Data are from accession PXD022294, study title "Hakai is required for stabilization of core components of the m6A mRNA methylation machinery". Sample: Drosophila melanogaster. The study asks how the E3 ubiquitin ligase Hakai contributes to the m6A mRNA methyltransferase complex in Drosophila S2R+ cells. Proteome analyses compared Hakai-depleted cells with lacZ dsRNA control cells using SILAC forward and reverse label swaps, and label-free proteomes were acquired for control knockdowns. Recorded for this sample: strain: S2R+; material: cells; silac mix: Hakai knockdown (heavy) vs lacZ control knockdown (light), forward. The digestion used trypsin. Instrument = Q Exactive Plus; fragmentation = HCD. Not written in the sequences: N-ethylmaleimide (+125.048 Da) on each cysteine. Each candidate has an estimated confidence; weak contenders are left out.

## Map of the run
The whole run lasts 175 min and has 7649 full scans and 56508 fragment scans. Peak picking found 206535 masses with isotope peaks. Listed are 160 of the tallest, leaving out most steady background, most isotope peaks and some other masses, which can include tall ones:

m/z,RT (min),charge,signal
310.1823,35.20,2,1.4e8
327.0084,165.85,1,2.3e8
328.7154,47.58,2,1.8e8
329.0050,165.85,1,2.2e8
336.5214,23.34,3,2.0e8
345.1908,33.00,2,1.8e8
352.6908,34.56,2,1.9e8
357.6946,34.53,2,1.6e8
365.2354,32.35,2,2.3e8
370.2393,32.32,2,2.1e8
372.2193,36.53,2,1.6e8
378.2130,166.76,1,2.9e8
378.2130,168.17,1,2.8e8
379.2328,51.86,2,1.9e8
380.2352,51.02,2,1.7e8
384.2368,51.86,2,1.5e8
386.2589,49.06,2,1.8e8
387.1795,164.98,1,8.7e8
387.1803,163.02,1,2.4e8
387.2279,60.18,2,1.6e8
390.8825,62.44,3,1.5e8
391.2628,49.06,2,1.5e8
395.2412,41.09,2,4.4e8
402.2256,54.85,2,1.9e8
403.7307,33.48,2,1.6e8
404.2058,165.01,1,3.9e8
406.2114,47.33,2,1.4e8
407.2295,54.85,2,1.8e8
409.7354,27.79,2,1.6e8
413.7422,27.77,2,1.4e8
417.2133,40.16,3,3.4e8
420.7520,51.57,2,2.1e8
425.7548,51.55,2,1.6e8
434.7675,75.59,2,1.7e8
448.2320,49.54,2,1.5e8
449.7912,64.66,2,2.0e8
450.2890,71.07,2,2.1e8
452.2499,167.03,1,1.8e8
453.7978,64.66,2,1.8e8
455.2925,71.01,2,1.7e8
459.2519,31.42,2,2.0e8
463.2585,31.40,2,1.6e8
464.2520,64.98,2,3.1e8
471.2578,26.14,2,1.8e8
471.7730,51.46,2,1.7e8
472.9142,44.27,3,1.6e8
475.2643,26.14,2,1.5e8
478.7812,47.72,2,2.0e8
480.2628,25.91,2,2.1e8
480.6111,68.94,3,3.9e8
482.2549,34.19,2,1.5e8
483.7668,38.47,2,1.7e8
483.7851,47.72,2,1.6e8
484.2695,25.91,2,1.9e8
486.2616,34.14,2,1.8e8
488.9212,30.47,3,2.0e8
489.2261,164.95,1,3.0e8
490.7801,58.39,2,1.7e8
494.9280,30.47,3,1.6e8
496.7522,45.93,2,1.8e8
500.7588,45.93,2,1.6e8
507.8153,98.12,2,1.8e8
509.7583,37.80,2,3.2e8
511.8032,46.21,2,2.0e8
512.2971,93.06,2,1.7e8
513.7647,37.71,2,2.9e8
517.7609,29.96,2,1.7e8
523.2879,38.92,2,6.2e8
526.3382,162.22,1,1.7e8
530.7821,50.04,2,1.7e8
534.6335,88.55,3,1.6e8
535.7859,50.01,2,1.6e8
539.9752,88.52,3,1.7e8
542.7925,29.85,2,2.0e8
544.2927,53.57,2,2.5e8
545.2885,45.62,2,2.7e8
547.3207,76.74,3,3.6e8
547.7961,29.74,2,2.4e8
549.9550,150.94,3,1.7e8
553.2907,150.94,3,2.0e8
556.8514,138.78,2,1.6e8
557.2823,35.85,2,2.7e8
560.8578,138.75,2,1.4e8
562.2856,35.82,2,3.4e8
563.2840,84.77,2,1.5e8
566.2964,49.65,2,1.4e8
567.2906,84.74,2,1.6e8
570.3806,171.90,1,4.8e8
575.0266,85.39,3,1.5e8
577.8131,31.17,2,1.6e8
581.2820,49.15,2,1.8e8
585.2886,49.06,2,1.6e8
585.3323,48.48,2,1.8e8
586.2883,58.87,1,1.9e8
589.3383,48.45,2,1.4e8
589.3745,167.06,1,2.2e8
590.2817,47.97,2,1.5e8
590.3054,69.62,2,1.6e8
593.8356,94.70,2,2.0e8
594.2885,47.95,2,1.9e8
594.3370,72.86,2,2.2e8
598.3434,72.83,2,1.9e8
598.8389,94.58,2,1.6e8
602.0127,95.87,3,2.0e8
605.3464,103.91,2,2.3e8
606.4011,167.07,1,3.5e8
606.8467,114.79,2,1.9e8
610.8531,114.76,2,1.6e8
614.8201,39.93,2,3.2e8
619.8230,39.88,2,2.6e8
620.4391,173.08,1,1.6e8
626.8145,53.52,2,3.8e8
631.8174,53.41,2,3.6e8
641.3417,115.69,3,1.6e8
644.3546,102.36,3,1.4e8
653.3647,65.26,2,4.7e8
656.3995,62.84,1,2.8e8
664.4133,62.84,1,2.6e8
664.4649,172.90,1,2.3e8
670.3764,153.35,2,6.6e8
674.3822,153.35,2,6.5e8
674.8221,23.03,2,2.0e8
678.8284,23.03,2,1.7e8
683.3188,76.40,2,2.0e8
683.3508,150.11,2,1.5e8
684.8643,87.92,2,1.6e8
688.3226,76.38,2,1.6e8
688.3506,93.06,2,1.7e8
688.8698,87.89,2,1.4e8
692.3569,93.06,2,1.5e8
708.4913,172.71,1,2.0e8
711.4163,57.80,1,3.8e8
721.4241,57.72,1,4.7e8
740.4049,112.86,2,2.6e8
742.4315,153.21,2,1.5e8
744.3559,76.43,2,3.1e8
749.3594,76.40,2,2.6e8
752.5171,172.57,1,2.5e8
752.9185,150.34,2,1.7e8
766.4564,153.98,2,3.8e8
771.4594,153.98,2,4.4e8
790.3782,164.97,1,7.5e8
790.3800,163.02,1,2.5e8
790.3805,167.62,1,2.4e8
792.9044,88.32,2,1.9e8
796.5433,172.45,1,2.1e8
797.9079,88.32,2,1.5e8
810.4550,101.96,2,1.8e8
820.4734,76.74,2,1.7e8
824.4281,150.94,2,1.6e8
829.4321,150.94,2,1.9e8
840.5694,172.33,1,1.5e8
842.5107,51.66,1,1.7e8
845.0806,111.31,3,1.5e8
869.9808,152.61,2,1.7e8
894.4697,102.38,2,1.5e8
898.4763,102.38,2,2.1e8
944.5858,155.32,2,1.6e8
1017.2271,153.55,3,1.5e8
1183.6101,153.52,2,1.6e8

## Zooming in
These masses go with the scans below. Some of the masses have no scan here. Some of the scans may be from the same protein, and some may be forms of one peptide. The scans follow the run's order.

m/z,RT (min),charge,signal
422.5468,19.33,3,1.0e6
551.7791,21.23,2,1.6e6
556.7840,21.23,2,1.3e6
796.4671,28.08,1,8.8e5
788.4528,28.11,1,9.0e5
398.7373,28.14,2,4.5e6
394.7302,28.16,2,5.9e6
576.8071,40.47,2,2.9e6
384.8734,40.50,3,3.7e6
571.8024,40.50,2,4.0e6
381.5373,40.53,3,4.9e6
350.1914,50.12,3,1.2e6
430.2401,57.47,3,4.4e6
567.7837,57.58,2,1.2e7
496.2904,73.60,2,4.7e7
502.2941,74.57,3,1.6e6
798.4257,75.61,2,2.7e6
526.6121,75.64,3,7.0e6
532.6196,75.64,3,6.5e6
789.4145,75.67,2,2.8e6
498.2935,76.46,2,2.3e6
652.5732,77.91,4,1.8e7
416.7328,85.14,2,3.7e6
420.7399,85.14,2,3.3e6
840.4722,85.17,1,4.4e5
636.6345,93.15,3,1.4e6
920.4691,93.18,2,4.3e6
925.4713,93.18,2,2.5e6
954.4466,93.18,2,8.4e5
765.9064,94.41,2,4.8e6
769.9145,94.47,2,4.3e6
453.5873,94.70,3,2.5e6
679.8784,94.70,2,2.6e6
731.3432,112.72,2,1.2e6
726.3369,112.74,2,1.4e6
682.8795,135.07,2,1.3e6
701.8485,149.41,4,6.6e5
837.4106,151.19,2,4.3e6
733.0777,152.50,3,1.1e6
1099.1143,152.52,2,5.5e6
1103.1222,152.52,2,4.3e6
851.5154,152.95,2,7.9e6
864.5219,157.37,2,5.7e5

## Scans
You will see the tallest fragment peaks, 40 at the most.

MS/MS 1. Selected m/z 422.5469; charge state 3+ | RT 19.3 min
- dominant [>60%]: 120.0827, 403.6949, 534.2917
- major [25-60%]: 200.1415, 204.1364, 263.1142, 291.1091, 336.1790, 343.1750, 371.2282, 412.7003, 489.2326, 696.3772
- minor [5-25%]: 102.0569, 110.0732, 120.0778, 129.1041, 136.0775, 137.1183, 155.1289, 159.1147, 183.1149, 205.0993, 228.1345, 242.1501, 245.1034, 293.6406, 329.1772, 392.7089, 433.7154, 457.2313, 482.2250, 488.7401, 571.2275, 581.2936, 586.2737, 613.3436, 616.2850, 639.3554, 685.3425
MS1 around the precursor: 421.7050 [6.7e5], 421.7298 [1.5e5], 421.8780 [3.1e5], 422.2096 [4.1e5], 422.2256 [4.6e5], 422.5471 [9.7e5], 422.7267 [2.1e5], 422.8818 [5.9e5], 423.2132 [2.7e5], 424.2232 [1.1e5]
Fragment annotation: 204.1364 y2+, 482.2250 y4+, 581.2936 y5+, 457.2313 b3+, 586.2737 b4+, 293.6406 b4++, 685.3425 b5+, 343.1750 b5++, 392.7089 b6++, 129.1041 y1-H2O+, 110.0732 immonium H, 136.0775 immonium Y
ID: YRHEVVYDGK (confidence 99%)

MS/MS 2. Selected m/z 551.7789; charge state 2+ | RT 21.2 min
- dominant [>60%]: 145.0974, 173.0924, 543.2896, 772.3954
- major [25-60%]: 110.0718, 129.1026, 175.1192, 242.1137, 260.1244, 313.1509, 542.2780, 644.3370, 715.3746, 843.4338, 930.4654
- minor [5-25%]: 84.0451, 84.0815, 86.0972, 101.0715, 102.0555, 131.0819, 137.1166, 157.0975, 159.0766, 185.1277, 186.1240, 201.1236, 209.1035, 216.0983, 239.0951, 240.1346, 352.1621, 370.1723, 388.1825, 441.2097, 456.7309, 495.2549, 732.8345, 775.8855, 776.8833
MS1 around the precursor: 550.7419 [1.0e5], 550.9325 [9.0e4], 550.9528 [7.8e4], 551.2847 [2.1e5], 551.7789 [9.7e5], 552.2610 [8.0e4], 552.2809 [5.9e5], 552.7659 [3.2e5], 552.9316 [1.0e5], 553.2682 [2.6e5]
Fragment annotation: 175.1192 y1+, 543.2896 y5+, 644.3370 y6+, 715.3746 y7+, 772.3954 y8+, 843.4338 y9+, 930.4654 y10+, 173.0924 b2+, 260.1244 b3+, 388.1825 b5+, 456.7309 y10-H2O++, 242.1137 b3-H2O+, 313.1509 b4-H2O+, 370.1723 b5-H2O+, 441.2097 b6-H2O+, 145.0974 a2+, 129.1026 internal GV-CO, 131.0819 internal AS-CO, 157.0975 internal GV, 159.0766 internal AS, 216.0983 internal SAG
ID: TASAGATPGVDR (confidence 99%)

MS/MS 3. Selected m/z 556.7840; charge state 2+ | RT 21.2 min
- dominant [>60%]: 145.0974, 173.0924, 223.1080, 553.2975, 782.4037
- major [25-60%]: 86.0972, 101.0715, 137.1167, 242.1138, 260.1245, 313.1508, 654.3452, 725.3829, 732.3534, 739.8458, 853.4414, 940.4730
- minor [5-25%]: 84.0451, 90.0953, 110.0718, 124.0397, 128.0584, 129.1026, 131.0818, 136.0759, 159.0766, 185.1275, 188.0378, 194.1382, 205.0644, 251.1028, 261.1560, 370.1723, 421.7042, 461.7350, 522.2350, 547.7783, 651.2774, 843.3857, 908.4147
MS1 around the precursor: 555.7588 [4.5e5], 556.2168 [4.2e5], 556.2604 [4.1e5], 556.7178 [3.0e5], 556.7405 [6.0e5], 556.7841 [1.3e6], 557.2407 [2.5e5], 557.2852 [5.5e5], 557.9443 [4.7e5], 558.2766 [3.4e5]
Against scan 2, this peptide measures about 10.01 Da heavier. Shared peaks include that scan's b2+ and b3+. Shifted by that mass: that scan's y1+ to 185.1275, y5+ to 553.2975, y6+ to 654.3452, y7+ to 725.3829, y8+ to 782.4037.
Fragment annotation: 185.1275 y1+, 553.2975 y5+, 654.3452 y6+, 725.3829 y7+, 782.4037 y8+, 853.4414 y9+, 940.4730 y10+, 173.0924 b2+, 260.1245 b3+, 461.7350 y10-H2O++, 242.1138 b3-H2O+, 313.1508 b4-H2O+, 370.1723 b5-H2O+, 145.0974 a2+, 547.7783 parent-H2O++, 131.0818 internal AS-CO, 159.0766 internal AS
ID: TASAGATPGVDR[Label:13C(6)15N(4)] (confidence 99%)

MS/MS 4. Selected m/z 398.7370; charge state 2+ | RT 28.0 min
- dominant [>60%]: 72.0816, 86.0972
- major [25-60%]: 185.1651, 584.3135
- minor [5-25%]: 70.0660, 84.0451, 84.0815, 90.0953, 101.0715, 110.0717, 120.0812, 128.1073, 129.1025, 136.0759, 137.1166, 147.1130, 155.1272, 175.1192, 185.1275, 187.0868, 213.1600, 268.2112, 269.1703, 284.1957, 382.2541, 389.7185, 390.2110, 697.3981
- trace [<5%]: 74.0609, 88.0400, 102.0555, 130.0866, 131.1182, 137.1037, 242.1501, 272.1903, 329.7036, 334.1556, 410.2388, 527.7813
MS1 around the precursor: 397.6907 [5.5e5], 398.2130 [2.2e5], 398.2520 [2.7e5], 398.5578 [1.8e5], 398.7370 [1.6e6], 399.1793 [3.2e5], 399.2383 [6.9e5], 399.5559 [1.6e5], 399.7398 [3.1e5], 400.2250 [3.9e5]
Fragment annotation: 155.1272 y1+, 269.1703 y2+, 382.2541 y3+, 584.3135 y5+, 697.3981 y6+, 213.1600 b2+, 137.1166 y1-H2O+, 185.1651 a2+, 72.0816 immonium V, 86.0972 immonium L/I, 88.0400 immonium D
ID: VLSDLNK[Label:13C(6)15N(2)] (confidence 99%)

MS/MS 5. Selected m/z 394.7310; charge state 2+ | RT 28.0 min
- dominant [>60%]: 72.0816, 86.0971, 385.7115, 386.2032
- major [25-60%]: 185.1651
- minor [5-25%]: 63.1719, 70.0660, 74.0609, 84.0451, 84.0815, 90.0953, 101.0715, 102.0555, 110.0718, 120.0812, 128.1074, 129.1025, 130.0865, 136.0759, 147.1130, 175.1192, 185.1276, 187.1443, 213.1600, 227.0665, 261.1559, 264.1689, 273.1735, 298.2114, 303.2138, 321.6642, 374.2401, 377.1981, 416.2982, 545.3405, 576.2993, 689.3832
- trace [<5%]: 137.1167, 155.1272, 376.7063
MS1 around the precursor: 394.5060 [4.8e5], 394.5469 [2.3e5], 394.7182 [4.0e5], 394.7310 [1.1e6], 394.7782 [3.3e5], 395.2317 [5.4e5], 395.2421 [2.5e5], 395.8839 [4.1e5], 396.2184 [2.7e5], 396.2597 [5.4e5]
Compared with scan 4, this peptide measures about 8.01 Da lighter. Shared peaks include that scan's b2+. Moved by the same mass: that scan's y1+ to 147.1130, y2+ to 261.1559, y3+ to 374.2401, y5+ to 576.2993, y6+ to 689.3832.
Fragment annotation: 147.1130 y1+, 261.1559 y2+, 374.2401 y3+, 576.2993 y5+, 689.3832 y6+, 213.1600 b2+, 129.1025 y1-H2O+, 130.0865 y1-NH3+, 185.1651 a2+, 72.0816 immonium V, 84.0815 immonium K-NH3, 86.0971 immonium L/I
ID: VLSDLNK (confidence 85%)

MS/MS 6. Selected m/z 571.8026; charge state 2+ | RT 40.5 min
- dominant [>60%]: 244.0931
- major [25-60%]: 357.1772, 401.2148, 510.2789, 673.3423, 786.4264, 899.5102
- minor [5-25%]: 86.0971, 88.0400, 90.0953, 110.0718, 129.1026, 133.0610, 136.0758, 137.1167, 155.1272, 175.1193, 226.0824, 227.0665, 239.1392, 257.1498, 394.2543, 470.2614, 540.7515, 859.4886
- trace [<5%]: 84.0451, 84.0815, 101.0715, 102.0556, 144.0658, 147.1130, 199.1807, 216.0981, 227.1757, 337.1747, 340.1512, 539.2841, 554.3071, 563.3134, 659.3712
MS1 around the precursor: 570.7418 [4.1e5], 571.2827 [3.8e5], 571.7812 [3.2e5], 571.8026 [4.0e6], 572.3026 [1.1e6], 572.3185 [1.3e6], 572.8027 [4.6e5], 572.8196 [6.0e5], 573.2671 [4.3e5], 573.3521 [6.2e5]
Fragment annotation: 175.1193 y1+, 510.2789 y4+, 673.3423 y5+, 337.1747 y5++, 786.4264 y6+, 899.5102 y7+, 244.0931 b2+, 357.1772 b3+, 470.2614 b4+, 226.0824 b2-H2O+, 227.0665 b2-NH3+, 340.1512 b3-NH3+, 88.0400 a1+, 216.0981 a2+, 199.1807 internal II-CO, 227.1757 internal II, 84.0451 immonium Q-NH3, 86.0971 immonium L/I, 101.0715 immonium Q, 110.0718 immonium H, 136.0758 immonium Y
ID: DQIIYPHTR (confidence 99%)

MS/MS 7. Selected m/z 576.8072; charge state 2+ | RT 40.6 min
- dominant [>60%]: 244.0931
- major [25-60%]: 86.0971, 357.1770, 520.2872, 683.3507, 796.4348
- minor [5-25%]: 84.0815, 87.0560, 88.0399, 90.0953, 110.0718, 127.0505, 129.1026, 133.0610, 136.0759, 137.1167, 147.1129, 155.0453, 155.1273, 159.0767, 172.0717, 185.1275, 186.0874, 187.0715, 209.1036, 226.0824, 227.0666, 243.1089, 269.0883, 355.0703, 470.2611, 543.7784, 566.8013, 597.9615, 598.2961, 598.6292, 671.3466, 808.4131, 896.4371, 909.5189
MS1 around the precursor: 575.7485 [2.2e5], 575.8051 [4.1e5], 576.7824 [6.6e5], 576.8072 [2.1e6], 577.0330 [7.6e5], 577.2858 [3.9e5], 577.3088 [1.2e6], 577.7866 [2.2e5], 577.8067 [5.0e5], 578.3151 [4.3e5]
Compared with scan 6, this peptide measures about 10.01 Da heavier. Recurring here: that scan's b2+, b3+ and b4+. Shifted by that mass: scan 6's y1+ to 185.1275, y4+ to 520.2872, y5+ to 683.3507, y6+ to 796.4348, y7+ to 909.5189.
Fragment annotation: 185.1275 y1+, 520.2872 y4+, 683.3507 y5+, 796.4348 y6+, 909.5189 y7+, 244.0931 b2+, 357.1770 b3+, 470.2611 b4+, 226.0824 b2-H2O+, 227.0666 b2-NH3+, 88.0399 a1+, 86.0971 immonium L/I, 110.0718 immonium H, 136.0759 immonium Y
ID: DQIIYPHTR[Label:13C(6)15N(4)] (confidence 99%)

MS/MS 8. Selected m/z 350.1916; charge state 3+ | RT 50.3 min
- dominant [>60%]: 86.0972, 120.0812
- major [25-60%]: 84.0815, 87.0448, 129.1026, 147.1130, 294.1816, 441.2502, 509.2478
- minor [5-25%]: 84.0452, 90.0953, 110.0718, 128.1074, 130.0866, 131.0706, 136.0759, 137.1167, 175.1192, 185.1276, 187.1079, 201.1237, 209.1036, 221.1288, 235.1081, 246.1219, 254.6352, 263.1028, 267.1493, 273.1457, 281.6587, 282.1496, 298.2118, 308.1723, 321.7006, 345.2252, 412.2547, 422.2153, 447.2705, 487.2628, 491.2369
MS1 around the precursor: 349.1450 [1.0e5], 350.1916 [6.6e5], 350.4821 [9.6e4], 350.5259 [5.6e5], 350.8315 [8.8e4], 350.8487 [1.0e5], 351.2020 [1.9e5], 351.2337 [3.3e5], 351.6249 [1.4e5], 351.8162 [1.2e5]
Fragment annotation: 147.1130 y1+, 294.1816 y2+, 441.2502 y3+, 221.1288 y3++, 209.1036 b2+, 308.1723 b3+, 422.2153 b4+, 509.2478 b5+, 129.1026 y1-H2O+, 130.0866 y1-NH3+, 491.2369 b5-H2O+, 246.1219 b5-H2O++, 187.1079 internal SV, 84.0815 immonium K-NH3, 110.0718 immonium H, 120.0812 immonium F
ID: AHVNSVFFK (confidence 99%)

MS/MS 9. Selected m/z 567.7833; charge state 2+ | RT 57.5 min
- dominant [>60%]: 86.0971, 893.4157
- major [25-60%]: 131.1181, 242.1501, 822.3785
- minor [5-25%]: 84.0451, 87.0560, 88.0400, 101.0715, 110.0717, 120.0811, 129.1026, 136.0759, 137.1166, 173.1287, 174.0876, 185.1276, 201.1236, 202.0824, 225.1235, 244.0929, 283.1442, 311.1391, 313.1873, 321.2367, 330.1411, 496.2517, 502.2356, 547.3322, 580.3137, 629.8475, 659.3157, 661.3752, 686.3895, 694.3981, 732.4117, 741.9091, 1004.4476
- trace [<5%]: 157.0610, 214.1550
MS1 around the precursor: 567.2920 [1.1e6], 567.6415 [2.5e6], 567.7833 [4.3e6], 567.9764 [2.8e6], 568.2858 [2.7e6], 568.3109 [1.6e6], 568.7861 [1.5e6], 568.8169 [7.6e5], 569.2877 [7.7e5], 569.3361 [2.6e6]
Fragment annotation: 496.2517 y4+, 659.3157 y5+, 822.3785 y6+, 893.4157 y7+, 242.1501 b2+, 313.1873 b3+, 1004.4476 y8-NH3+, 502.2356 y8-H2O++, 225.1235 b2-NH3+, 214.1550 a2+, 84.0451 immonium Q-NH3, 86.0971 immonium L/I, 101.0715 immonium Q, 136.0759 immonium Y
ID: LQAYYTYGR (confidence 99%)

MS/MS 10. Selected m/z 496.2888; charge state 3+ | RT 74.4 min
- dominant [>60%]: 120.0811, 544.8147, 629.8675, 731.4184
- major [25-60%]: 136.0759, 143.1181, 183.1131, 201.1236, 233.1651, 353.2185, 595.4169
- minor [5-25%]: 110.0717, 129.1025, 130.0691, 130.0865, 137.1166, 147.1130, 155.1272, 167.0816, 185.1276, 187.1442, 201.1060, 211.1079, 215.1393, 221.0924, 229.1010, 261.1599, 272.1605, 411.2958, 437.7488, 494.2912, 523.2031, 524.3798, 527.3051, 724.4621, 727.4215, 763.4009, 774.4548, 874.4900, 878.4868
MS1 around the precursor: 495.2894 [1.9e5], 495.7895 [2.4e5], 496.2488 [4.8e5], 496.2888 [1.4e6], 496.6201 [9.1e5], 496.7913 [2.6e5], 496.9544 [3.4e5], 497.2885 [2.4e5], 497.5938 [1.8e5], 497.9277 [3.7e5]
Fragment annotation: 147.1130 y1+, 527.3051 y4+, 727.4215 y6+, 874.4900 y7+, 437.7488 y7++, 494.2912 y8++, 544.8147 y9++, 629.8675 y11++, 129.1025 y1-H2O+, 130.0865 y1-NH3+, 211.1079 b2-H2O+, 201.1236 a2+, 187.1442 internal IT-CO, 215.1393 internal IT, 233.1651 internal LF-CO, 261.1599 internal LF, 272.1605 internal GIT, 110.0717 immonium H, 120.0811 immonium F
ID: EVGITLFTVSHRK (confidence 90%)

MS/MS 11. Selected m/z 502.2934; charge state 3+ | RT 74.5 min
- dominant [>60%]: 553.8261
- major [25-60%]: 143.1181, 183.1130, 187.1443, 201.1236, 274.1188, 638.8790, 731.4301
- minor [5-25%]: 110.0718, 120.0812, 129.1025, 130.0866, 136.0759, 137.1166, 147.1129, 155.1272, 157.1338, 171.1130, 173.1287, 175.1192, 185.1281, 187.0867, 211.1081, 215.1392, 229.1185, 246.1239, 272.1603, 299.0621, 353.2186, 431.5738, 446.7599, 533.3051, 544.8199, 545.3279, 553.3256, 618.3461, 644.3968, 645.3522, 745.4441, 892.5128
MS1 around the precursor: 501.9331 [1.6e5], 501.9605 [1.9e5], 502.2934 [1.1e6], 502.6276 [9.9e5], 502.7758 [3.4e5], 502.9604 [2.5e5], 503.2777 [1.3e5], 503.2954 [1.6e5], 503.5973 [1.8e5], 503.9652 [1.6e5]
Against scan 10, the neutral mass is about 18.01 Da heavier. Shifted by that mass, divided by the ion's charge: that scan's y4+ to 545.3279, y6+ to 745.4441, y7+ to 892.5128, y7++ to 446.7599, y9++ to 553.8261.
Fragment annotation: 155.1272 y1+, 545.3279 y4+, 644.3968 y5+, 745.4441 y6+, 892.5128 y7+, 446.7599 y7++, 553.8261 y9++, 638.8790 y11++, 229.1185 b2+, 137.1166 y1-H2O+, 544.8199 y9-H2O++, 211.1081 b2-H2O+, 201.1236 a2+, 143.1181 internal GI-CO, 171.1130 internal GI, 187.1443 internal IT-CO, 215.1392 internal IT, 272.1603 internal GIT, 110.0718 immonium H, 120.0812 immonium F
ID: EVGITLFTVSHR[Label:13C(6)15N(4)]K[Label:13C(6)15N(2)] (confidence 99%)

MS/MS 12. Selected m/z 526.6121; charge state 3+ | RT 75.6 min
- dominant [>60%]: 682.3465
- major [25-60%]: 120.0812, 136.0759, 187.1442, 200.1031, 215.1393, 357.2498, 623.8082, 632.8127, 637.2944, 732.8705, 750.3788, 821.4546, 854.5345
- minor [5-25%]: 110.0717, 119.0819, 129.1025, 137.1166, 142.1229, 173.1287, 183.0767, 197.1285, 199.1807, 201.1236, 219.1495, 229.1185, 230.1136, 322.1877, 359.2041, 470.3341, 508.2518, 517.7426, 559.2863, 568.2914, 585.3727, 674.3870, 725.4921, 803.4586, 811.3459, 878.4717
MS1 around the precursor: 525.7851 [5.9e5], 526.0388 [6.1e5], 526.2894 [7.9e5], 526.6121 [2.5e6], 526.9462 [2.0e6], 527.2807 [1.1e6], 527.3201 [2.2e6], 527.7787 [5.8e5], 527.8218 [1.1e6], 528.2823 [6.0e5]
Fragment annotation: 322.1877 y2+, 508.2518 y4+, 637.2944 y5+, 750.3788 y6+, 878.4717 y7+, 568.2914 y9++, 632.8127 y10++, 682.3465 y11++, 732.8705 y12++, 215.1393 b2+, 559.2863 y9-H2O++, 623.8082 y10-H2O++, 197.1285 b2-H2O+, 187.1442 a2+, 173.1287 internal TV-CO, 201.1236 internal TV, 229.1185 internal VE, 120.0812 immonium F
ID: LTVEEQKLEGEFR (confidence 99%)
Probable second peptide in the scan: AQEAAILPLK (2+), giving 200.1031 b2+, 357.2498 y3+, 470.3341 y4+, 725.4921 y7+, 854.5345 y8+

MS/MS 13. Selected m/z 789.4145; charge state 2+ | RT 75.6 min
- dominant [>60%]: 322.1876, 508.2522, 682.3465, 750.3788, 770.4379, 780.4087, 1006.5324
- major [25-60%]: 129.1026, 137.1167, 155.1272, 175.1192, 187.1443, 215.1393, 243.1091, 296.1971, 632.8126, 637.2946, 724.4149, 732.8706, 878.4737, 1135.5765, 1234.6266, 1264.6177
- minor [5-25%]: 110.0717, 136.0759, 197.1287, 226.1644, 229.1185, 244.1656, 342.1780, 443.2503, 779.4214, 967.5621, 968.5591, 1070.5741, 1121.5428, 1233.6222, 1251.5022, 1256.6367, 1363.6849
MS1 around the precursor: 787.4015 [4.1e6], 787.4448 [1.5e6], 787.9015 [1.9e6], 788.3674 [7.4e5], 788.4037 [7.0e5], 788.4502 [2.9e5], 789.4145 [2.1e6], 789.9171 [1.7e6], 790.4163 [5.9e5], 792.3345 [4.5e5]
Same neutral mass as scan 12, at another charge and at about the same time. Shared peaks include that scan's y2+, y4+, y5+, y6+, y7+, y10++, y11++ and y12++.
Fragment annotation: 175.1192 y1+, 322.1876 y2+, 508.2522 y4+, 637.2946 y5+, 750.3788 y6+, 878.4737 y7+, 1006.5324 y8+, 1135.5765 y9+, 1264.6177 y10+, 632.8126 y10++, 1363.6849 y11+, 682.3465 y11++, 732.8706 y12++, 215.1393 b2+, 443.2503 b4+, 1070.5741 b9+, 1256.6367 b11+, 197.1287 b2-H2O+, 296.1971 b3-H2O+, 187.1443 a2+, 780.4087 parent-H2O++, 229.1185 internal VE
ID: LTVEEQKLEGEFR (confidence 99%)

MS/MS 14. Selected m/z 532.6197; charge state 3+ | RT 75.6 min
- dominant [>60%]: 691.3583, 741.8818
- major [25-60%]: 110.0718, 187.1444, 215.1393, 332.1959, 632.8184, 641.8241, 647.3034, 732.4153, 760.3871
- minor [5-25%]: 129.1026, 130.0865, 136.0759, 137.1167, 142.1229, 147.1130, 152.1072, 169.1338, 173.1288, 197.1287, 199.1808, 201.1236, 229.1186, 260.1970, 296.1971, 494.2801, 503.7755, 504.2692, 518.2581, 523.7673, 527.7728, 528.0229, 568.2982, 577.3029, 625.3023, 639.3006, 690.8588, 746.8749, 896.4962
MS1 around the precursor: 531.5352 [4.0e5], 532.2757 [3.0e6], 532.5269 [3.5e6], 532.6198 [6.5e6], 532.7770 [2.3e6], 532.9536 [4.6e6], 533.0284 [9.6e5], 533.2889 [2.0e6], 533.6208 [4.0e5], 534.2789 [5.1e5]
Compared with scan 12, this peptide measures about 18.02 Da heavier. Shared peaks include that scan's b2+. Shifted by that mass, divided by the ion's charge: scan 12's y7+ to 896.4962, y9++ to 577.3029, y10++ to 641.8241, y11++ to 691.3583, y12++ to 741.8818.
Fragment annotation: 332.1959 y2+, 518.2581 y4+, 647.3034 y5+, 760.3871 y6+, 896.4962 y7+, 577.3029 y9++, 641.8241 y10++, 691.3583 y11++, 741.8818 y12++, 215.1393 b2+, 503.7755 y8-H2O++, 504.2692 y8-NH3++, 197.1287 b2-H2O+, 296.1971 b3-H2O+, 187.1444 a2+, 173.1288 internal TV-CO, 201.1236 internal TV, 229.1186 internal VE
ID: LTVEEQK[Label:13C(6)15N(2)]LEGEFR[Label:13C(6)15N(4)] (confidence 99%)

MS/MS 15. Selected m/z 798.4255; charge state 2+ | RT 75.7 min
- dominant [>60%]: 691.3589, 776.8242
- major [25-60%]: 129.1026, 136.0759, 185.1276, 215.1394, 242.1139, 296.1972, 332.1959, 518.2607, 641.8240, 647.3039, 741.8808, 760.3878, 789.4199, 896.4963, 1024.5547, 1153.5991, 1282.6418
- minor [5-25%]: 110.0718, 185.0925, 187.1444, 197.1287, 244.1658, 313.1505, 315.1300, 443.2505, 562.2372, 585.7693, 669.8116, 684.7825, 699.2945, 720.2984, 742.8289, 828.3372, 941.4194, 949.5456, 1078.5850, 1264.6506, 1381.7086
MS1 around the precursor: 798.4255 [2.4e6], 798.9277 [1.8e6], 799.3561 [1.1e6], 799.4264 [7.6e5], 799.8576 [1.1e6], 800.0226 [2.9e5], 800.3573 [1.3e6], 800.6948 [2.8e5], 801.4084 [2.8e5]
The same neutral mass as scan 14, at another charge and at about the same time. Shared peaks include scan 14's y2+, y4+, y5+, y6+, y7+, y10++, y11++ and y12++.
Fragment annotation: 185.1276 y1+, 332.1959 y2+, 518.2607 y4+, 647.3039 y5+, 760.3878 y6+, 896.4963 y7+, 1024.5547 y8+, 1153.5991 y9+, 1282.6418 y10+, 641.8240 y10++, 1381.7086 y11+, 691.3589 y11++, 741.8808 y12++, 215.1394 b2+, 443.2505 b4+, 949.5456 b8+, 1078.5850 b9+, 1264.6506 b11+, 197.1287 b2-H2O+, 296.1972 b3-H2O+, 187.1444 a2+, 789.4199 parent-H2O++
ID: LTVEEQK[Label:13C(6)15N(2)]LEGEFR[Label:13C(6)15N(4)] (confidence 99%)

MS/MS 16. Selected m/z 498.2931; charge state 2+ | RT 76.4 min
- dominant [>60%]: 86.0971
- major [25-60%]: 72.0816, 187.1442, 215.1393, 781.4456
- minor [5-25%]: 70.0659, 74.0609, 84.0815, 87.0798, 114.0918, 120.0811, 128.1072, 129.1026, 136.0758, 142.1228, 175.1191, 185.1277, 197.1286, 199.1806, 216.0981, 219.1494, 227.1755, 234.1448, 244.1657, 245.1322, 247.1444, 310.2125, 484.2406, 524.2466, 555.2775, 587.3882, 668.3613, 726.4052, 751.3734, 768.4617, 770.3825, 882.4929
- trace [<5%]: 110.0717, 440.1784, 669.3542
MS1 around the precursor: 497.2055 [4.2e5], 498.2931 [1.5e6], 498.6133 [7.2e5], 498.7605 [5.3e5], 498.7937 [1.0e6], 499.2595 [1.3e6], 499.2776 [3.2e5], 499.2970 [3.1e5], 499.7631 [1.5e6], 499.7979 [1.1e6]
Fragment annotation: 234.1448 y2+, 484.2406 y4+, 555.2775 y5+, 668.3613 y6+, 781.4456 y7+, 882.4929 y8+, 215.1393 b2+, 129.1026 y1-H2O+, 197.1286 b2-H2O+, 310.2125 b3-H2O+, 187.1442 a2+, 185.1277 internal LA, 199.1806 internal LL-CO, 227.1755 internal LL, 74.0609 immonium T, 84.0815 immonium K-NH3, 86.0971 immonium L/I, 136.0758 immonium Y
ID: LTLLASYSK (confidence 99%)

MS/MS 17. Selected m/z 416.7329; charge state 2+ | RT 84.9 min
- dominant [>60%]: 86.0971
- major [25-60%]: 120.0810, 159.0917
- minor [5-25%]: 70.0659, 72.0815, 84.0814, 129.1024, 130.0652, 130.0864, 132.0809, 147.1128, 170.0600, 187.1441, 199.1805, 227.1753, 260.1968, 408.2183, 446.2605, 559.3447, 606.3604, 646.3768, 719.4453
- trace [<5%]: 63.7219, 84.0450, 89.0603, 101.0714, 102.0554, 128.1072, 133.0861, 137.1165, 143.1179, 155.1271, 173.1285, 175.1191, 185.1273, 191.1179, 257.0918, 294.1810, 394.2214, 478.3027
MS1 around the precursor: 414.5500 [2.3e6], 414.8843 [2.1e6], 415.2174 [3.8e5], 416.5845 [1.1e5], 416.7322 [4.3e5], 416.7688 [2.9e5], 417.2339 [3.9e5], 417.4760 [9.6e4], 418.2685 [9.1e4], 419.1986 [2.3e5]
Fragment annotation: 147.1128 y1+, 260.1968 y2+, 446.2605 y4+, 559.3447 y5+, 646.3768 y6+, 129.1024 y1-H2O+, 130.0864 y1-NH3+, 408.2183 parent-NH3++, 84.0450 immonium E-H2O, 84.0814 immonium K-NH3, 86.0971 immonium L/I, 102.0554 immonium E, 159.0917 immonium W
ID: WSLGELK (confidence 90%)

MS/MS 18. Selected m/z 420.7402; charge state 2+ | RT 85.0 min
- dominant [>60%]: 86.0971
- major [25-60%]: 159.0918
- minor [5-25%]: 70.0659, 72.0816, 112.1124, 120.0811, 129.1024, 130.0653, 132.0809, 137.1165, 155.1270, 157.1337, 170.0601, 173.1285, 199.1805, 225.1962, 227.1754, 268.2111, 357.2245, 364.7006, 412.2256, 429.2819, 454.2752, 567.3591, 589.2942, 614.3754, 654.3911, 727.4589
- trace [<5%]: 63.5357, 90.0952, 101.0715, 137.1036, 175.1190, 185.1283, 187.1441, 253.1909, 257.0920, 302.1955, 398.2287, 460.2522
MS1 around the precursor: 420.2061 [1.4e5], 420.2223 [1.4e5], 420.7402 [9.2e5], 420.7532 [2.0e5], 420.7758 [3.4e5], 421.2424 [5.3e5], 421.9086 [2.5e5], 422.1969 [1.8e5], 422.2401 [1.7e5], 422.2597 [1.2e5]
Relative to scan 17, the neutral mass is about 8.01 Da heavier. Shifted by that mass: scan 17's y1+ to 155.1270, y2+ to 268.2111, y4+ to 454.2752, y5+ to 567.3591, y6+ to 654.3911.
Fragment annotation: 155.1270 y1+, 268.2111 y2+, 454.2752 y4+, 567.3591 y5+, 654.3911 y6+, 137.1165 y1-H2O+, 412.2256 parent-NH3++, 86.0971 immonium L/I, 159.0918 immonium W
ID: WSLGELK[Label:13C(6)15N(2)] (confidence 90%)

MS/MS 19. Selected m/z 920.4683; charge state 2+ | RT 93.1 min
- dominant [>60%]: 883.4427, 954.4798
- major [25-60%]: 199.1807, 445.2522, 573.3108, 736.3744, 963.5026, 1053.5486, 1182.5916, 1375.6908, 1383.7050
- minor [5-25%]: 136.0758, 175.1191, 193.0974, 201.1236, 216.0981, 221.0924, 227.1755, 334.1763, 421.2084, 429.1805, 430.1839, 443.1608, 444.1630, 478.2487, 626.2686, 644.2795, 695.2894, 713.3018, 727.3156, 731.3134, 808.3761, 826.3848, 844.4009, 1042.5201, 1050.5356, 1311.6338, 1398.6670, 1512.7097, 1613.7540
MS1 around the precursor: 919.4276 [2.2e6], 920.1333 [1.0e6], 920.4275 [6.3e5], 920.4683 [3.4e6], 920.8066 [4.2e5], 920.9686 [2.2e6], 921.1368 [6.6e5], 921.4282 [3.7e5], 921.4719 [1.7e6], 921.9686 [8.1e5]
Fragment annotation: 175.1191 y1+, 445.2522 y4+, 573.3108 y5+, 736.3744 y6+, 883.4427 y7+, 954.4798 y8+, 1053.5486 y9+, 1182.5916 y10+, 1311.6338 y11+, 1398.6670 y12+, 1512.7097 y13+, 1613.7540 y14+, 227.1755 b2+, 199.1807 a2+, 216.0981 internal TN, 136.0758 immonium Y
ID: LITNSEEVAFYQGNVR (confidence 99%)

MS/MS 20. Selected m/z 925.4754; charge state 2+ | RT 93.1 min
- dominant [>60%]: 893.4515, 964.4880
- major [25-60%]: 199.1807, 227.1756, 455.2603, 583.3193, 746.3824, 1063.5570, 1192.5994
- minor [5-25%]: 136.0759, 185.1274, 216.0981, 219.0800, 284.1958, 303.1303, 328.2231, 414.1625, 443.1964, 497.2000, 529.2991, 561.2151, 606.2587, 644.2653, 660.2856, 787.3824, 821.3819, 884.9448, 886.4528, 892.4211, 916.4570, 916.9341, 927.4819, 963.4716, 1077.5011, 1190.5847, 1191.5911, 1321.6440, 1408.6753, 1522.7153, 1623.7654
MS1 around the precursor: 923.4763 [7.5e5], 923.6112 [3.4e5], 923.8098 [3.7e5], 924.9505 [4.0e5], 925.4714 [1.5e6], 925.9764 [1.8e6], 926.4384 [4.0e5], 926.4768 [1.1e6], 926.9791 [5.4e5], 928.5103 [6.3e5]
Compared with scan 19, the neutral mass is about 10.01 Da heavier. The peaks in common include scan 19's b2+. Shifted by that mass: that scan's y1+ to 185.1274, y4+ to 455.2603, y5+ to 583.3193, y6+ to 746.3824, y7+ to 893.4515.
Fragment annotation: 185.1274 y1+, 284.1958 y2+, 455.2603 y4+, 583.3193 y5+, 746.3824 y6+, 893.4515 y7+, 964.4880 y8+, 1063.5570 y9+, 1192.5994 y10+, 1321.6440 y11+, 1408.6753 y12+, 1522.7153 y13+, 1623.7654 y14+, 227.1756 b2+, 328.2231 b3+, 529.2991 b5+, 787.3824 b7+, 886.4528 b8+, 199.1807 a2+, 916.4570 parent-H2O++, 216.0981 internal TN, 303.1303 internal TNS, 136.0759 immonium Y
ID: LITNSEEVAFYQGNVR[Label:13C(6)15N(4)] (confidence 99%)

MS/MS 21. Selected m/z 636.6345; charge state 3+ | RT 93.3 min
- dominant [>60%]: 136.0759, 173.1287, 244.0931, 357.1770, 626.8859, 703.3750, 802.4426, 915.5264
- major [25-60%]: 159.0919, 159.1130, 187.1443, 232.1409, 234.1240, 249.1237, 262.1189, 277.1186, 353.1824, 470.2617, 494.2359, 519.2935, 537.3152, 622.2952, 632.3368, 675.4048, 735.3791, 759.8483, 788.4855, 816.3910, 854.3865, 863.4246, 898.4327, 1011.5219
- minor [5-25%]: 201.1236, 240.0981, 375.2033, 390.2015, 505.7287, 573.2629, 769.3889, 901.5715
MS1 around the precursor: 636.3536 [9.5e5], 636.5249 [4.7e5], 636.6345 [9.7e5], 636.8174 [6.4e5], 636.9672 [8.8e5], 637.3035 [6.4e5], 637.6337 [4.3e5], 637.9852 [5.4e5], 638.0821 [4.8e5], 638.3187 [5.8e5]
Fragment annotation: 232.1409 y2+, 494.2359 y4+, 622.2952 y5+, 735.3791 y6+, 854.3865 y13++, 201.1236 b2+, 505.7287 b8++, 173.1287 a2+, 136.0759 immonium Y, 159.0919 immonium W
ID: SLWAHHDYYLQFDGR (confidence 90%)

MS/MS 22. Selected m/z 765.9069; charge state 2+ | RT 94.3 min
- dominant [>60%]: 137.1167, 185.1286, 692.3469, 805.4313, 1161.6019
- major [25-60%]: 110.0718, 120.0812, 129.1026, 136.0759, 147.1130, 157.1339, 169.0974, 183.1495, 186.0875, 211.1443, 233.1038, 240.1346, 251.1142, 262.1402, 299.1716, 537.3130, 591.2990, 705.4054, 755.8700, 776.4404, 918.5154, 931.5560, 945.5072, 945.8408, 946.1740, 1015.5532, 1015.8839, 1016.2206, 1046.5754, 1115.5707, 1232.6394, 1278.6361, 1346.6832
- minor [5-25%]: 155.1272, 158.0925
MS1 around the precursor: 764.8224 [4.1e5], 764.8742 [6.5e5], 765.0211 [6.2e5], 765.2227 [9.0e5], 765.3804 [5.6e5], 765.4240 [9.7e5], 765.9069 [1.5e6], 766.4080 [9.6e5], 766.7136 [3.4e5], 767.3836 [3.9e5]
Fragment annotation: 147.1130 y1+, 262.1402 y2+, 591.2990 y5+, 692.3469 y6+, 805.4313 y7+, 918.5154 y8+, 1046.5754 y9+, 1161.6019 y10+, 1232.6394 y11+, 1346.6832 y12+, 185.1286 b2+, 299.1716 b3+, 129.1026 y1-H2O+, 157.1339 a2+, 158.0925 internal AN-CO, 186.0875 internal AN
ID: IANADQLLTTDIDK (confidence 99%)

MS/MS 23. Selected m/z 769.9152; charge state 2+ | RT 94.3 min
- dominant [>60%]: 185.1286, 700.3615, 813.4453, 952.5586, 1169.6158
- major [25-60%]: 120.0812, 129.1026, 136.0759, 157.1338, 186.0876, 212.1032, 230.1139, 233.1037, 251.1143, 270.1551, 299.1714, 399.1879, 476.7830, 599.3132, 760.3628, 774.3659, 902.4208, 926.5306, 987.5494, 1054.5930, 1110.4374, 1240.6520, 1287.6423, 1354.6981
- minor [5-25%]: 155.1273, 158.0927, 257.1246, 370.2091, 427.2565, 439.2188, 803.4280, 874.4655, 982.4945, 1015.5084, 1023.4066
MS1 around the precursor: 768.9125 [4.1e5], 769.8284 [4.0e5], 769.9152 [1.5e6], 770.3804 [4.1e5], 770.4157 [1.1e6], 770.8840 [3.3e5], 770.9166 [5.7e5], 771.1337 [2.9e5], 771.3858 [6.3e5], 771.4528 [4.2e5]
Relative to scan 22, this peptide measures about 8.02 Da heavier. Recurring here: scan 22's b2+ and b3+. Moved by the same mass: scan 22's y1+ to 155.1273, y2+ to 270.1551, y5+ to 599.3132, y6+ to 700.3615, y7+ to 813.4453.
Fragment annotation: 155.1273 y1+, 270.1551 y2+, 599.3132 y5+, 700.3615 y6+, 813.4453 y7+, 926.5306 y8+, 1054.5930 y9+, 1169.6158 y10+, 1240.6520 y11+, 1354.6981 y12+, 185.1286 b2+, 299.1714 b3+, 370.2091 b4+, 157.1338 a2+, 158.0927 internal AN-CO, 186.0876 internal AN, 257.1246 internal ANA
ID: IANADQLLTTDIDK[Label:13C(6)15N(2)] (confidence 99%)

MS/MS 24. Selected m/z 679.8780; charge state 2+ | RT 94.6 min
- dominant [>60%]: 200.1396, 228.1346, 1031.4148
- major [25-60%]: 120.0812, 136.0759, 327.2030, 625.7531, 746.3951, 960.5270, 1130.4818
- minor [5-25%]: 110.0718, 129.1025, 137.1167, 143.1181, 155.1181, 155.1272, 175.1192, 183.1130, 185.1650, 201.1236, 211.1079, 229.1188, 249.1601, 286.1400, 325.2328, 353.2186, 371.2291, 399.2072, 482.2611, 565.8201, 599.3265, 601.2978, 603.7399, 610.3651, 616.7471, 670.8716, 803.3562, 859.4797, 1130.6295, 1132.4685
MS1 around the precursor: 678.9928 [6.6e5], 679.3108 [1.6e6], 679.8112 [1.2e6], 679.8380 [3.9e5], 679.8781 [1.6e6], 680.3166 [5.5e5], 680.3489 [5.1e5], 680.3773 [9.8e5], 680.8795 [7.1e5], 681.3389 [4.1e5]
Compared with scan 10, the neutral mass is about 128.10 Da lighter. Moved by the same mass, divided by the ion's charge: scan 10's y4+ to 399.2072 (y3+ here), y6+ to 599.3265 (y5+ here), y7+ to 746.3951 (y6+ here), y11++ to 565.8201 (y10++ here).
Fragment annotation: 175.1192 y1+, 399.2072 y3+, 599.3265 y5+, 746.3951 y6+, 859.4797 y7+, 1130.6295 y10+, 565.8201 y10++, 229.1188 b2+, 286.1400 b3+, 211.1079 b2-H2O+, 482.2611 b5-H2O+, 201.1236 a2+, 670.8716 parent-H2O++, 371.2291 internal VGIT, 110.0718 immonium H, 120.0812 immonium F
ID: EVGITLFTVSHR (confidence 99%)

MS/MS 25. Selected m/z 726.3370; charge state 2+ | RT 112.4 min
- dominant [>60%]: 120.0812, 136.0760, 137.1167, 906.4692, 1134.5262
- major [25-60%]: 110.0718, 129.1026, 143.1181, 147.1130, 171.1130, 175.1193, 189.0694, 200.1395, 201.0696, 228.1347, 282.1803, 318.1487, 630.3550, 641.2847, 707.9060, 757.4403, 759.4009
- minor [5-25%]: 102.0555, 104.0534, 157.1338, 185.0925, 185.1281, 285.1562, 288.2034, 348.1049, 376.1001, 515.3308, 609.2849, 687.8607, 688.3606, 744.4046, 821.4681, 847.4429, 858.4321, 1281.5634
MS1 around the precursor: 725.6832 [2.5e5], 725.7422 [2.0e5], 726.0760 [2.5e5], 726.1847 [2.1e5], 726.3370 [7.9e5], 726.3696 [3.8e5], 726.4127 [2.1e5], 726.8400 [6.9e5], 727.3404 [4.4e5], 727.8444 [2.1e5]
Fragment annotation: 175.1193 y1+, 288.2034 y2+, 515.3308 y4+, 630.3550 y5+, 759.4009 y6+, 906.4692 y7+, 1134.5262 y8+, 1281.5634 y9+, 641.2847 y9++, 171.1130 b2+, 318.1487 b3+, 609.2849 y9-CH4SO++, 143.1181 a2+, 200.1395 internal NI-CO, 228.1347 internal NI, 348.1049 internal M[Oxidation]C-CO, 376.1001 internal M[Oxidation]C, 102.0555 immonium E, 104.0534 immonium M, 120.0812 immonium F
ID: GIM[Oxidation]CFEDNIIR (confidence 99%)

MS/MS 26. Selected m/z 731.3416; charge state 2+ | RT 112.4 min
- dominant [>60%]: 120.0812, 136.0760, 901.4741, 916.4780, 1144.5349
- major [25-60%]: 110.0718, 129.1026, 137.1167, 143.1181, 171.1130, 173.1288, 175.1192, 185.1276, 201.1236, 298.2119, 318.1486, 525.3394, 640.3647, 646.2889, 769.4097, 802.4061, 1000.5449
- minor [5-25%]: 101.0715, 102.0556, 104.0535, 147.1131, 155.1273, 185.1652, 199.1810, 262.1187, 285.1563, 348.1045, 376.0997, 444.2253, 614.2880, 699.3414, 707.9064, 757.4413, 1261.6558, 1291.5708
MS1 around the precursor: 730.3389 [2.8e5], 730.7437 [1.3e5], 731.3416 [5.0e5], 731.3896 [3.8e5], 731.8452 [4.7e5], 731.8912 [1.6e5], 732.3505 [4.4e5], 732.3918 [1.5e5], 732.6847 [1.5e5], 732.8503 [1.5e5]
Compared with scan 25, the neutral mass is about 10.01 Da heavier. Recurring here: scan 25's b2+ and b3+. Shifted by that mass: that scan's y1+ to 185.1276, y2+ to 298.2119, y4+ to 525.3394, y5+ to 640.3647, y6+ to 769.4097.
Fragment annotation: 185.1276 y1+, 298.2119 y2+, 525.3394 y4+, 640.3647 y5+, 769.4097 y6+, 916.4780 y7+, 1144.5349 y8+, 1291.5708 y9+, 646.2889 y9++, 171.1130 b2+, 318.1486 b3+, 614.2880 y9-CH4SO++, 143.1181 a2+, 699.3414 parent-CH4SO++, 348.1045 internal M[Oxidation]C-CO, 376.0997 internal M[Oxidation]C, 102.0556 immonium E, 104.0535 immonium M, 120.0812 immonium F
ID: GIM[Oxidation]CFEDNIIR[Label:13C(6)15N(4)] (confidence 99%)

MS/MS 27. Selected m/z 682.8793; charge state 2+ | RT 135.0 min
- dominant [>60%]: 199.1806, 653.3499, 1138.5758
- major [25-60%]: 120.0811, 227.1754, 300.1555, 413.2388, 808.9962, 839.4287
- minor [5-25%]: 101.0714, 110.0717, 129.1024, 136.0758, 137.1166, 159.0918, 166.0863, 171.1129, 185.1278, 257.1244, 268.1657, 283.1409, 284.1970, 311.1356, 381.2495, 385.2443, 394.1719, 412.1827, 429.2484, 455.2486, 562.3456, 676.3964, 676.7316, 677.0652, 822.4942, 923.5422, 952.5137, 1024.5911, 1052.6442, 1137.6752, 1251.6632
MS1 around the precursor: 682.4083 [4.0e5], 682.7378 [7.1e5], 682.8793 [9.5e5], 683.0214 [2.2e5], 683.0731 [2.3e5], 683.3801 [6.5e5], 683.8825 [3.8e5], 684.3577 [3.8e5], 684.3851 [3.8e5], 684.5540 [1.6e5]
Fragment annotation: 455.2486 y4+, 653.3499 y6+, 839.4287 y7+, 952.5137 y8+, 1138.5758 y10+, 1251.6632 y11+, 227.1754 b2+, 284.1970 b3+, 413.2388 b4+, 137.1166 y1-H2O+, 199.1806 a2+, 385.2443 a4+, 171.1129 internal LG, 300.1555 internal LGE, 159.0918 immonium W
ID: ILGELWPTWGGK[Label:13C(6)15N(2)] (confidence 99%)

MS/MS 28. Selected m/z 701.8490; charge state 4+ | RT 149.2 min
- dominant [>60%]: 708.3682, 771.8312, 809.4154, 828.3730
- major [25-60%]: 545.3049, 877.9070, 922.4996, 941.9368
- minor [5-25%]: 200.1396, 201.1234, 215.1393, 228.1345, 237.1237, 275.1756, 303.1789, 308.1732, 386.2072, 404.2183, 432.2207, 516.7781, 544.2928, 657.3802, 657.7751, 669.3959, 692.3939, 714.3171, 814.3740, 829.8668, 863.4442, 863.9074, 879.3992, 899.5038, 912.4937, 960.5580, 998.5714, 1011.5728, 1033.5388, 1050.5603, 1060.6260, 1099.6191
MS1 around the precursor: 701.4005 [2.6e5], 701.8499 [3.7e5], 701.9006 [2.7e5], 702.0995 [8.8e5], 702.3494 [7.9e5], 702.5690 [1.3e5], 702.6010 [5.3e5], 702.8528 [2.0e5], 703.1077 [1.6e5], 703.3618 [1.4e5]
Fragment annotation: 303.1789 y2+, 432.2207 y3+, 545.3049 y4+, 708.3682 y5+, 809.4154 y6+, 922.4996 y7+, 1050.5603 y8+, 308.1732 b3+, 657.7751 b11++, 714.3171 b12++, 771.8312 b13++, 828.3730 b14++, 877.9070 b15++, 941.9368 b16++, 1033.5388 y8-NH3+, 516.7781 y8-H2O++, 200.1396 internal VQ-CO, 215.1393 internal LT, 228.1345 internal VQ
ID: LGHSDEDLM[Oxidation]HYLDIVQLTYLEQR (confidence 99%)

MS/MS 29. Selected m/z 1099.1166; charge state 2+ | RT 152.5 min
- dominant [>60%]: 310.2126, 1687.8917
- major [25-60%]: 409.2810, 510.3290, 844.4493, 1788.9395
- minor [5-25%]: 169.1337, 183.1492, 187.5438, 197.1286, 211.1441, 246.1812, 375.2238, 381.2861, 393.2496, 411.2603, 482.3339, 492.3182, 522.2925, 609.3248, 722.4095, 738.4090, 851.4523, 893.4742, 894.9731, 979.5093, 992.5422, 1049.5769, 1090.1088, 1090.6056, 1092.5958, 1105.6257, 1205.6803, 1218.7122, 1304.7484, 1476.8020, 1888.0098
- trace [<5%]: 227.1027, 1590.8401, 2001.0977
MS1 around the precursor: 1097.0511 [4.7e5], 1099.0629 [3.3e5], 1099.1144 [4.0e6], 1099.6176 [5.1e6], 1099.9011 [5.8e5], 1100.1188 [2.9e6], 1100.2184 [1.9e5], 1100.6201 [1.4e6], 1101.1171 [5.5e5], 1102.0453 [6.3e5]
Fragment annotation: 246.1812 y2+, 375.2238 y3+, 522.2925 y4+, 609.3248 y5+, 722.4095 y6+, 851.4523 y7+, 979.5093 y8+, 1092.5958 y9+, 1205.6803 y10+, 1304.7484 y11+, 1476.8020 y13+, 1590.8401 y14+, 1687.8917 y15+, 844.4493 y15++, 1788.9395 y16+, 894.9731 y16++, 1888.0098 y17+, 2001.0977 y18+, 1049.5769 y19++, 197.1286 b2+, 310.2126 b3+, 409.2810 b4+, 510.3290 b5+, 893.4742 b9+, 992.5422 b10+, 1105.6257 b11+, 1218.7122 b12+, 492.3182 b5-H2O+, 169.1337 a2+, 381.2861 a4+, 482.3339 a5+, 1090.1088 parent-H2O++, 1090.6056 parent-NH3++, 183.1492 internal PL-CO, 211.1441 internal PL, 411.2603 internal PLVT
ID: VPLVTPNGDVLLQELSFEVK (confidence 99%)

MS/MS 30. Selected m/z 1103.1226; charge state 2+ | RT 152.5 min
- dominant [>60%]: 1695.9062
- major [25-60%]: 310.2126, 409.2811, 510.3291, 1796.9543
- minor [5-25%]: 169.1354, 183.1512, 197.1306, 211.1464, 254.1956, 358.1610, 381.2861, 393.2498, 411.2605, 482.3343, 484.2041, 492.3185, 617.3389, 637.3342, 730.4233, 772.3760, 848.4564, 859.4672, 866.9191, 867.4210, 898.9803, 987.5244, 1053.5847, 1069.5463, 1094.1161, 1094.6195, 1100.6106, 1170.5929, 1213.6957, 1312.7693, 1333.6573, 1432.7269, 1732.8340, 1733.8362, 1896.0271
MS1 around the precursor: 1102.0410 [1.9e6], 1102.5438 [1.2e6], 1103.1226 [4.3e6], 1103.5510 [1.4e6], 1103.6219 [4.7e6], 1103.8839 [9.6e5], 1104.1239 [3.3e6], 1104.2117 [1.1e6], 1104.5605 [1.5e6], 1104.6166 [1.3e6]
Against scan 29, this peptide measures about 8.01 Da heavier. Recurring here: scan 29's b2+, b3+, b4+ and b5+. Moved by the same mass: that scan's y2+ to 254.1956, y5+ to 617.3389, y6+ to 730.4233, y7+ to 859.4672, y8+ to 987.5244.
Fragment annotation: 254.1956 y2+, 617.3389 y5+, 730.4233 y6+, 859.4672 y7+, 987.5244 y8+, 1100.6106 y9+, 1213.6957 y10+, 1312.7693 y11+, 1695.9062 y15+, 848.4564 y15++, 1796.9543 y16+, 898.9803 y16++, 1896.0271 y17+, 1053.5847 y19++, 197.1306 b2+, 310.2126 b3+, 409.2811 b4+, 510.3291 b5+, 492.3185 b5-H2O+, 169.1354 a2+, 381.2861 a4+, 482.3343 a5+, 1094.1161 parent-H2O++, 183.1512 internal PL-CO, 211.1464 internal PL, 411.2605 internal PLVT, 1094.6195 parent-H2O++ 13C
ID: VPLVTPNGDVLLQELSFEVK[Label:13C(6)15N(2)] (confidence 99%)

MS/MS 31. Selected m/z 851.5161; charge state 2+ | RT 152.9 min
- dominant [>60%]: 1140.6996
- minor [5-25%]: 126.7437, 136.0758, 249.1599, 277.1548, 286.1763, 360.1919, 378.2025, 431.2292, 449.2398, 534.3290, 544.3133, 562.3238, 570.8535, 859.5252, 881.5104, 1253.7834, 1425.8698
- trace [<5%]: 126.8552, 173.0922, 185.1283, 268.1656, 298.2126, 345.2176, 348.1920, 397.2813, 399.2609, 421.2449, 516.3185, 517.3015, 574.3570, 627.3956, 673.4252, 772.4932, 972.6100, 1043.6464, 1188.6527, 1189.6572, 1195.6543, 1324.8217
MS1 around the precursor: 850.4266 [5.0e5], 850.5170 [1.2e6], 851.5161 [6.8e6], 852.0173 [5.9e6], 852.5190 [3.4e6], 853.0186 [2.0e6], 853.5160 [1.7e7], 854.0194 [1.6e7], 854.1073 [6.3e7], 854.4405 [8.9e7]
Fragment annotation: 574.3570 y5+, 673.4252 y6+, 772.4932 y7+, 859.5252 y8+, 972.6100 y9+, 1043.6464 y10+, 1140.6996 y11+, 570.8535 y11++, 1253.7834 y12+, 627.3956 y12++, 1324.8217 y13+, 1425.8698 y14+, 277.1548 b2+, 378.2025 b3+, 449.2398 b4+, 562.3238 b5+, 360.1919 b3-H2O+, 431.2292 b4-H2O+, 544.3133 b5-H2O+, 249.1599 a2+, 421.2449 a4+, 534.3290 a5+, 173.0922 internal TA, 185.1283 internal AL, 268.1656 internal LTA-H2O, 286.1763 internal LTA, 399.2609 internal LTAL, 136.0758 immonium Y
ID: YLTALPAISVVTNVLK (confidence 99%)

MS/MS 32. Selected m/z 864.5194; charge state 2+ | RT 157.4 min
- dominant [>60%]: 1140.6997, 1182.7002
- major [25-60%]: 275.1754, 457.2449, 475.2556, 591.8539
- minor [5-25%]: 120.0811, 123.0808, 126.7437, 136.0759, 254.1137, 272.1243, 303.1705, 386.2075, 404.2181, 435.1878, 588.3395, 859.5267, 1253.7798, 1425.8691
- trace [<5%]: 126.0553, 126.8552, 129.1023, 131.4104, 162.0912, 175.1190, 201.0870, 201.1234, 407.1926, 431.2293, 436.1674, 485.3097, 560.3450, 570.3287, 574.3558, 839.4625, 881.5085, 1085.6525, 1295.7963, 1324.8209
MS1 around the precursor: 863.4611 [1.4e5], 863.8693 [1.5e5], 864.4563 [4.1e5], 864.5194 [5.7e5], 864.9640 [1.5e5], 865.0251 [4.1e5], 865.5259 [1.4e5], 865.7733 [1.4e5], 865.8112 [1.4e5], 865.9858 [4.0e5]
Fragment annotation: 574.3558 y5+, 859.5267 y8+, 1140.6997 y11+, 1253.7798 y12+, 1324.8209 y13+, 1425.8691 y14+, 303.1705 b2+, 404.2181 b3+, 475.2556 b4+, 588.3395 b5+, 129.1023 y1-H2O+, 386.2075 b3-H2O+, 457.2449 b4-H2O+, 570.3287 b5-H2O+, 162.0912 a1+, 275.1754 a2+, 560.3450 a5+, 201.1234 internal IS, 136.0759 immonium Y
ID: [Delta:H(2)C(2)]-YLTALPAISVVTNVLK (confidence 40%)

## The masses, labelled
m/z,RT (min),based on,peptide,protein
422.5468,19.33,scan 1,YRHEVVYDGK,slim
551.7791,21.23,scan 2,TASAGATPGVDR,slim
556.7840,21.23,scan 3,TASAGATPGVDR[Label:13C(6)15N(4)],slim
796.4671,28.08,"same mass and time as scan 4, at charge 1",VLSDLNK[Label:13C(6)15N(2)],Abcd3
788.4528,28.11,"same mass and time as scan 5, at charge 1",VLSDLNK,Abcd3
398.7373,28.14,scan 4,VLSDLNK[Label:13C(6)15N(2)],Abcd3
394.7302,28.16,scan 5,VLSDLNK,Abcd3
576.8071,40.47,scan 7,DQIIYPHTR[Label:13C(6)15N(4)],Abcd3
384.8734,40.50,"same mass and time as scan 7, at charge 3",DQIIYPHTR[Label:13C(6)15N(4)],Abcd3
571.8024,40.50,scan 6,DQIIYPHTR,Abcd3
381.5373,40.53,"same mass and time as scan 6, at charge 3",DQIIYPHTR,Abcd3
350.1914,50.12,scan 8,AHVNSVFFK,Abcd3
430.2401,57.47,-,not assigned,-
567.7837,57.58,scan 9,LQAYYTYGR,Abcd3
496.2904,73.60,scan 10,EVGITLFTVSHRK,Abcd3
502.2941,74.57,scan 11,EVGITLFTVSHR[Label:13C(6)15N(4)]K[Label:13C(6)15N(2)],Abcd3
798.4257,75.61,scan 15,LTVEEQK[Label:13C(6)15N(2)]LEGEFR[Label:13C(6)15N(4)],Abcd3
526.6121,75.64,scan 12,LTVEEQKLEGEFR,Abcd3
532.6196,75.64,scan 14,LTVEEQK[Label:13C(6)15N(2)]LEGEFR[Label:13C(6)15N(4)],Abcd3
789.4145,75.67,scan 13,LTVEEQKLEGEFR,Abcd3
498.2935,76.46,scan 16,LTLLASYSK,Abcd3
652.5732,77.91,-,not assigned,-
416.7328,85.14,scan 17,WSLGELK,Abcd3
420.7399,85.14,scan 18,WSLGELK[Label:13C(6)15N(2)],Abcd3
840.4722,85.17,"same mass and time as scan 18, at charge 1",WSLGELK[Label:13C(6)15N(2)],Abcd3
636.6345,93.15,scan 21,SLWAHHDYYLQFDGR,Abcd3
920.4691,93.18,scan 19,LITNSEEVAFYQGNVR,Abcd3
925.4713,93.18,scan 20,LITNSEEVAFYQGNVR[Label:13C(6)15N(4)],Abcd3
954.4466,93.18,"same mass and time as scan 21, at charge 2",SLWAHHDYYLQFDGR,Abcd3
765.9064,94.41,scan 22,IANADQLLTTDIDK,Abcd3
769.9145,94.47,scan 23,IANADQLLTTDIDK[Label:13C(6)15N(2)],Abcd3
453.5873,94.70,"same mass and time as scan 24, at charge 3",EVGITLFTVSHR,Abcd3
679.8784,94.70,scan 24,EVGITLFTVSHR,Abcd3
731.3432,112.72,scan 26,GIM[Oxidation]CFEDNIIR[Label:13C(6)15N(4)],Abcd3
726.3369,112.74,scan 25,GIM[Oxidation]CFEDNIIR,Abcd3
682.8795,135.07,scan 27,ILGELWPTWGGK[Label:13C(6)15N(2)],Abcd3
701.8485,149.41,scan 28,LGHSDEDLM[Oxidation]HYLDIVQLTYLEQR,Abcd3
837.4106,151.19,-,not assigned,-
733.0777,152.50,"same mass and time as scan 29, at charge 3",VPLVTPNGDVLLQELSFEVK,Abcd3
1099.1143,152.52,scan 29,VPLVTPNGDVLLQELSFEVK,Abcd3
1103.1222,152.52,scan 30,VPLVTPNGDVLLQELSFEVK[Label:13C(6)15N(2)],Abcd3
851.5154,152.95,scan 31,YLTALPAISVVTNVLK,Abcd3
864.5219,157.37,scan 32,[Delta:H(2)C(2)]-YLTALPAISVVTNVLK (only a guess),"Abcd3, if the peptide is right"

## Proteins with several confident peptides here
- Scans 1, 2 and 3: 2 peptides of Kelch domain-containing protein 10 homolog (slim, A1ZB86). These scans cover residues 302-313 and 379-388 of its 609 residues.
- Scans 4, 5, 6, 7, 8, 9, 10, 11, 12, 13, 14, 15, 16, 17, 18, 19, 20, 21, 22, 23, 24, 25, 26, 27, 28, 29, 30 and 31: 17 peptides of ATP-binding cassette sub-family D member 3 (Abcd3, Q9VWC8). These scans cover residues 61-69, 133-155, 186-199, 258-270, 276-291, 294-302, 358-366, 401-407, 437-447, 451-470, 491-502, 527-535, 541-563 and 621-648 of its 665 residues. Scan 32 may belong here too.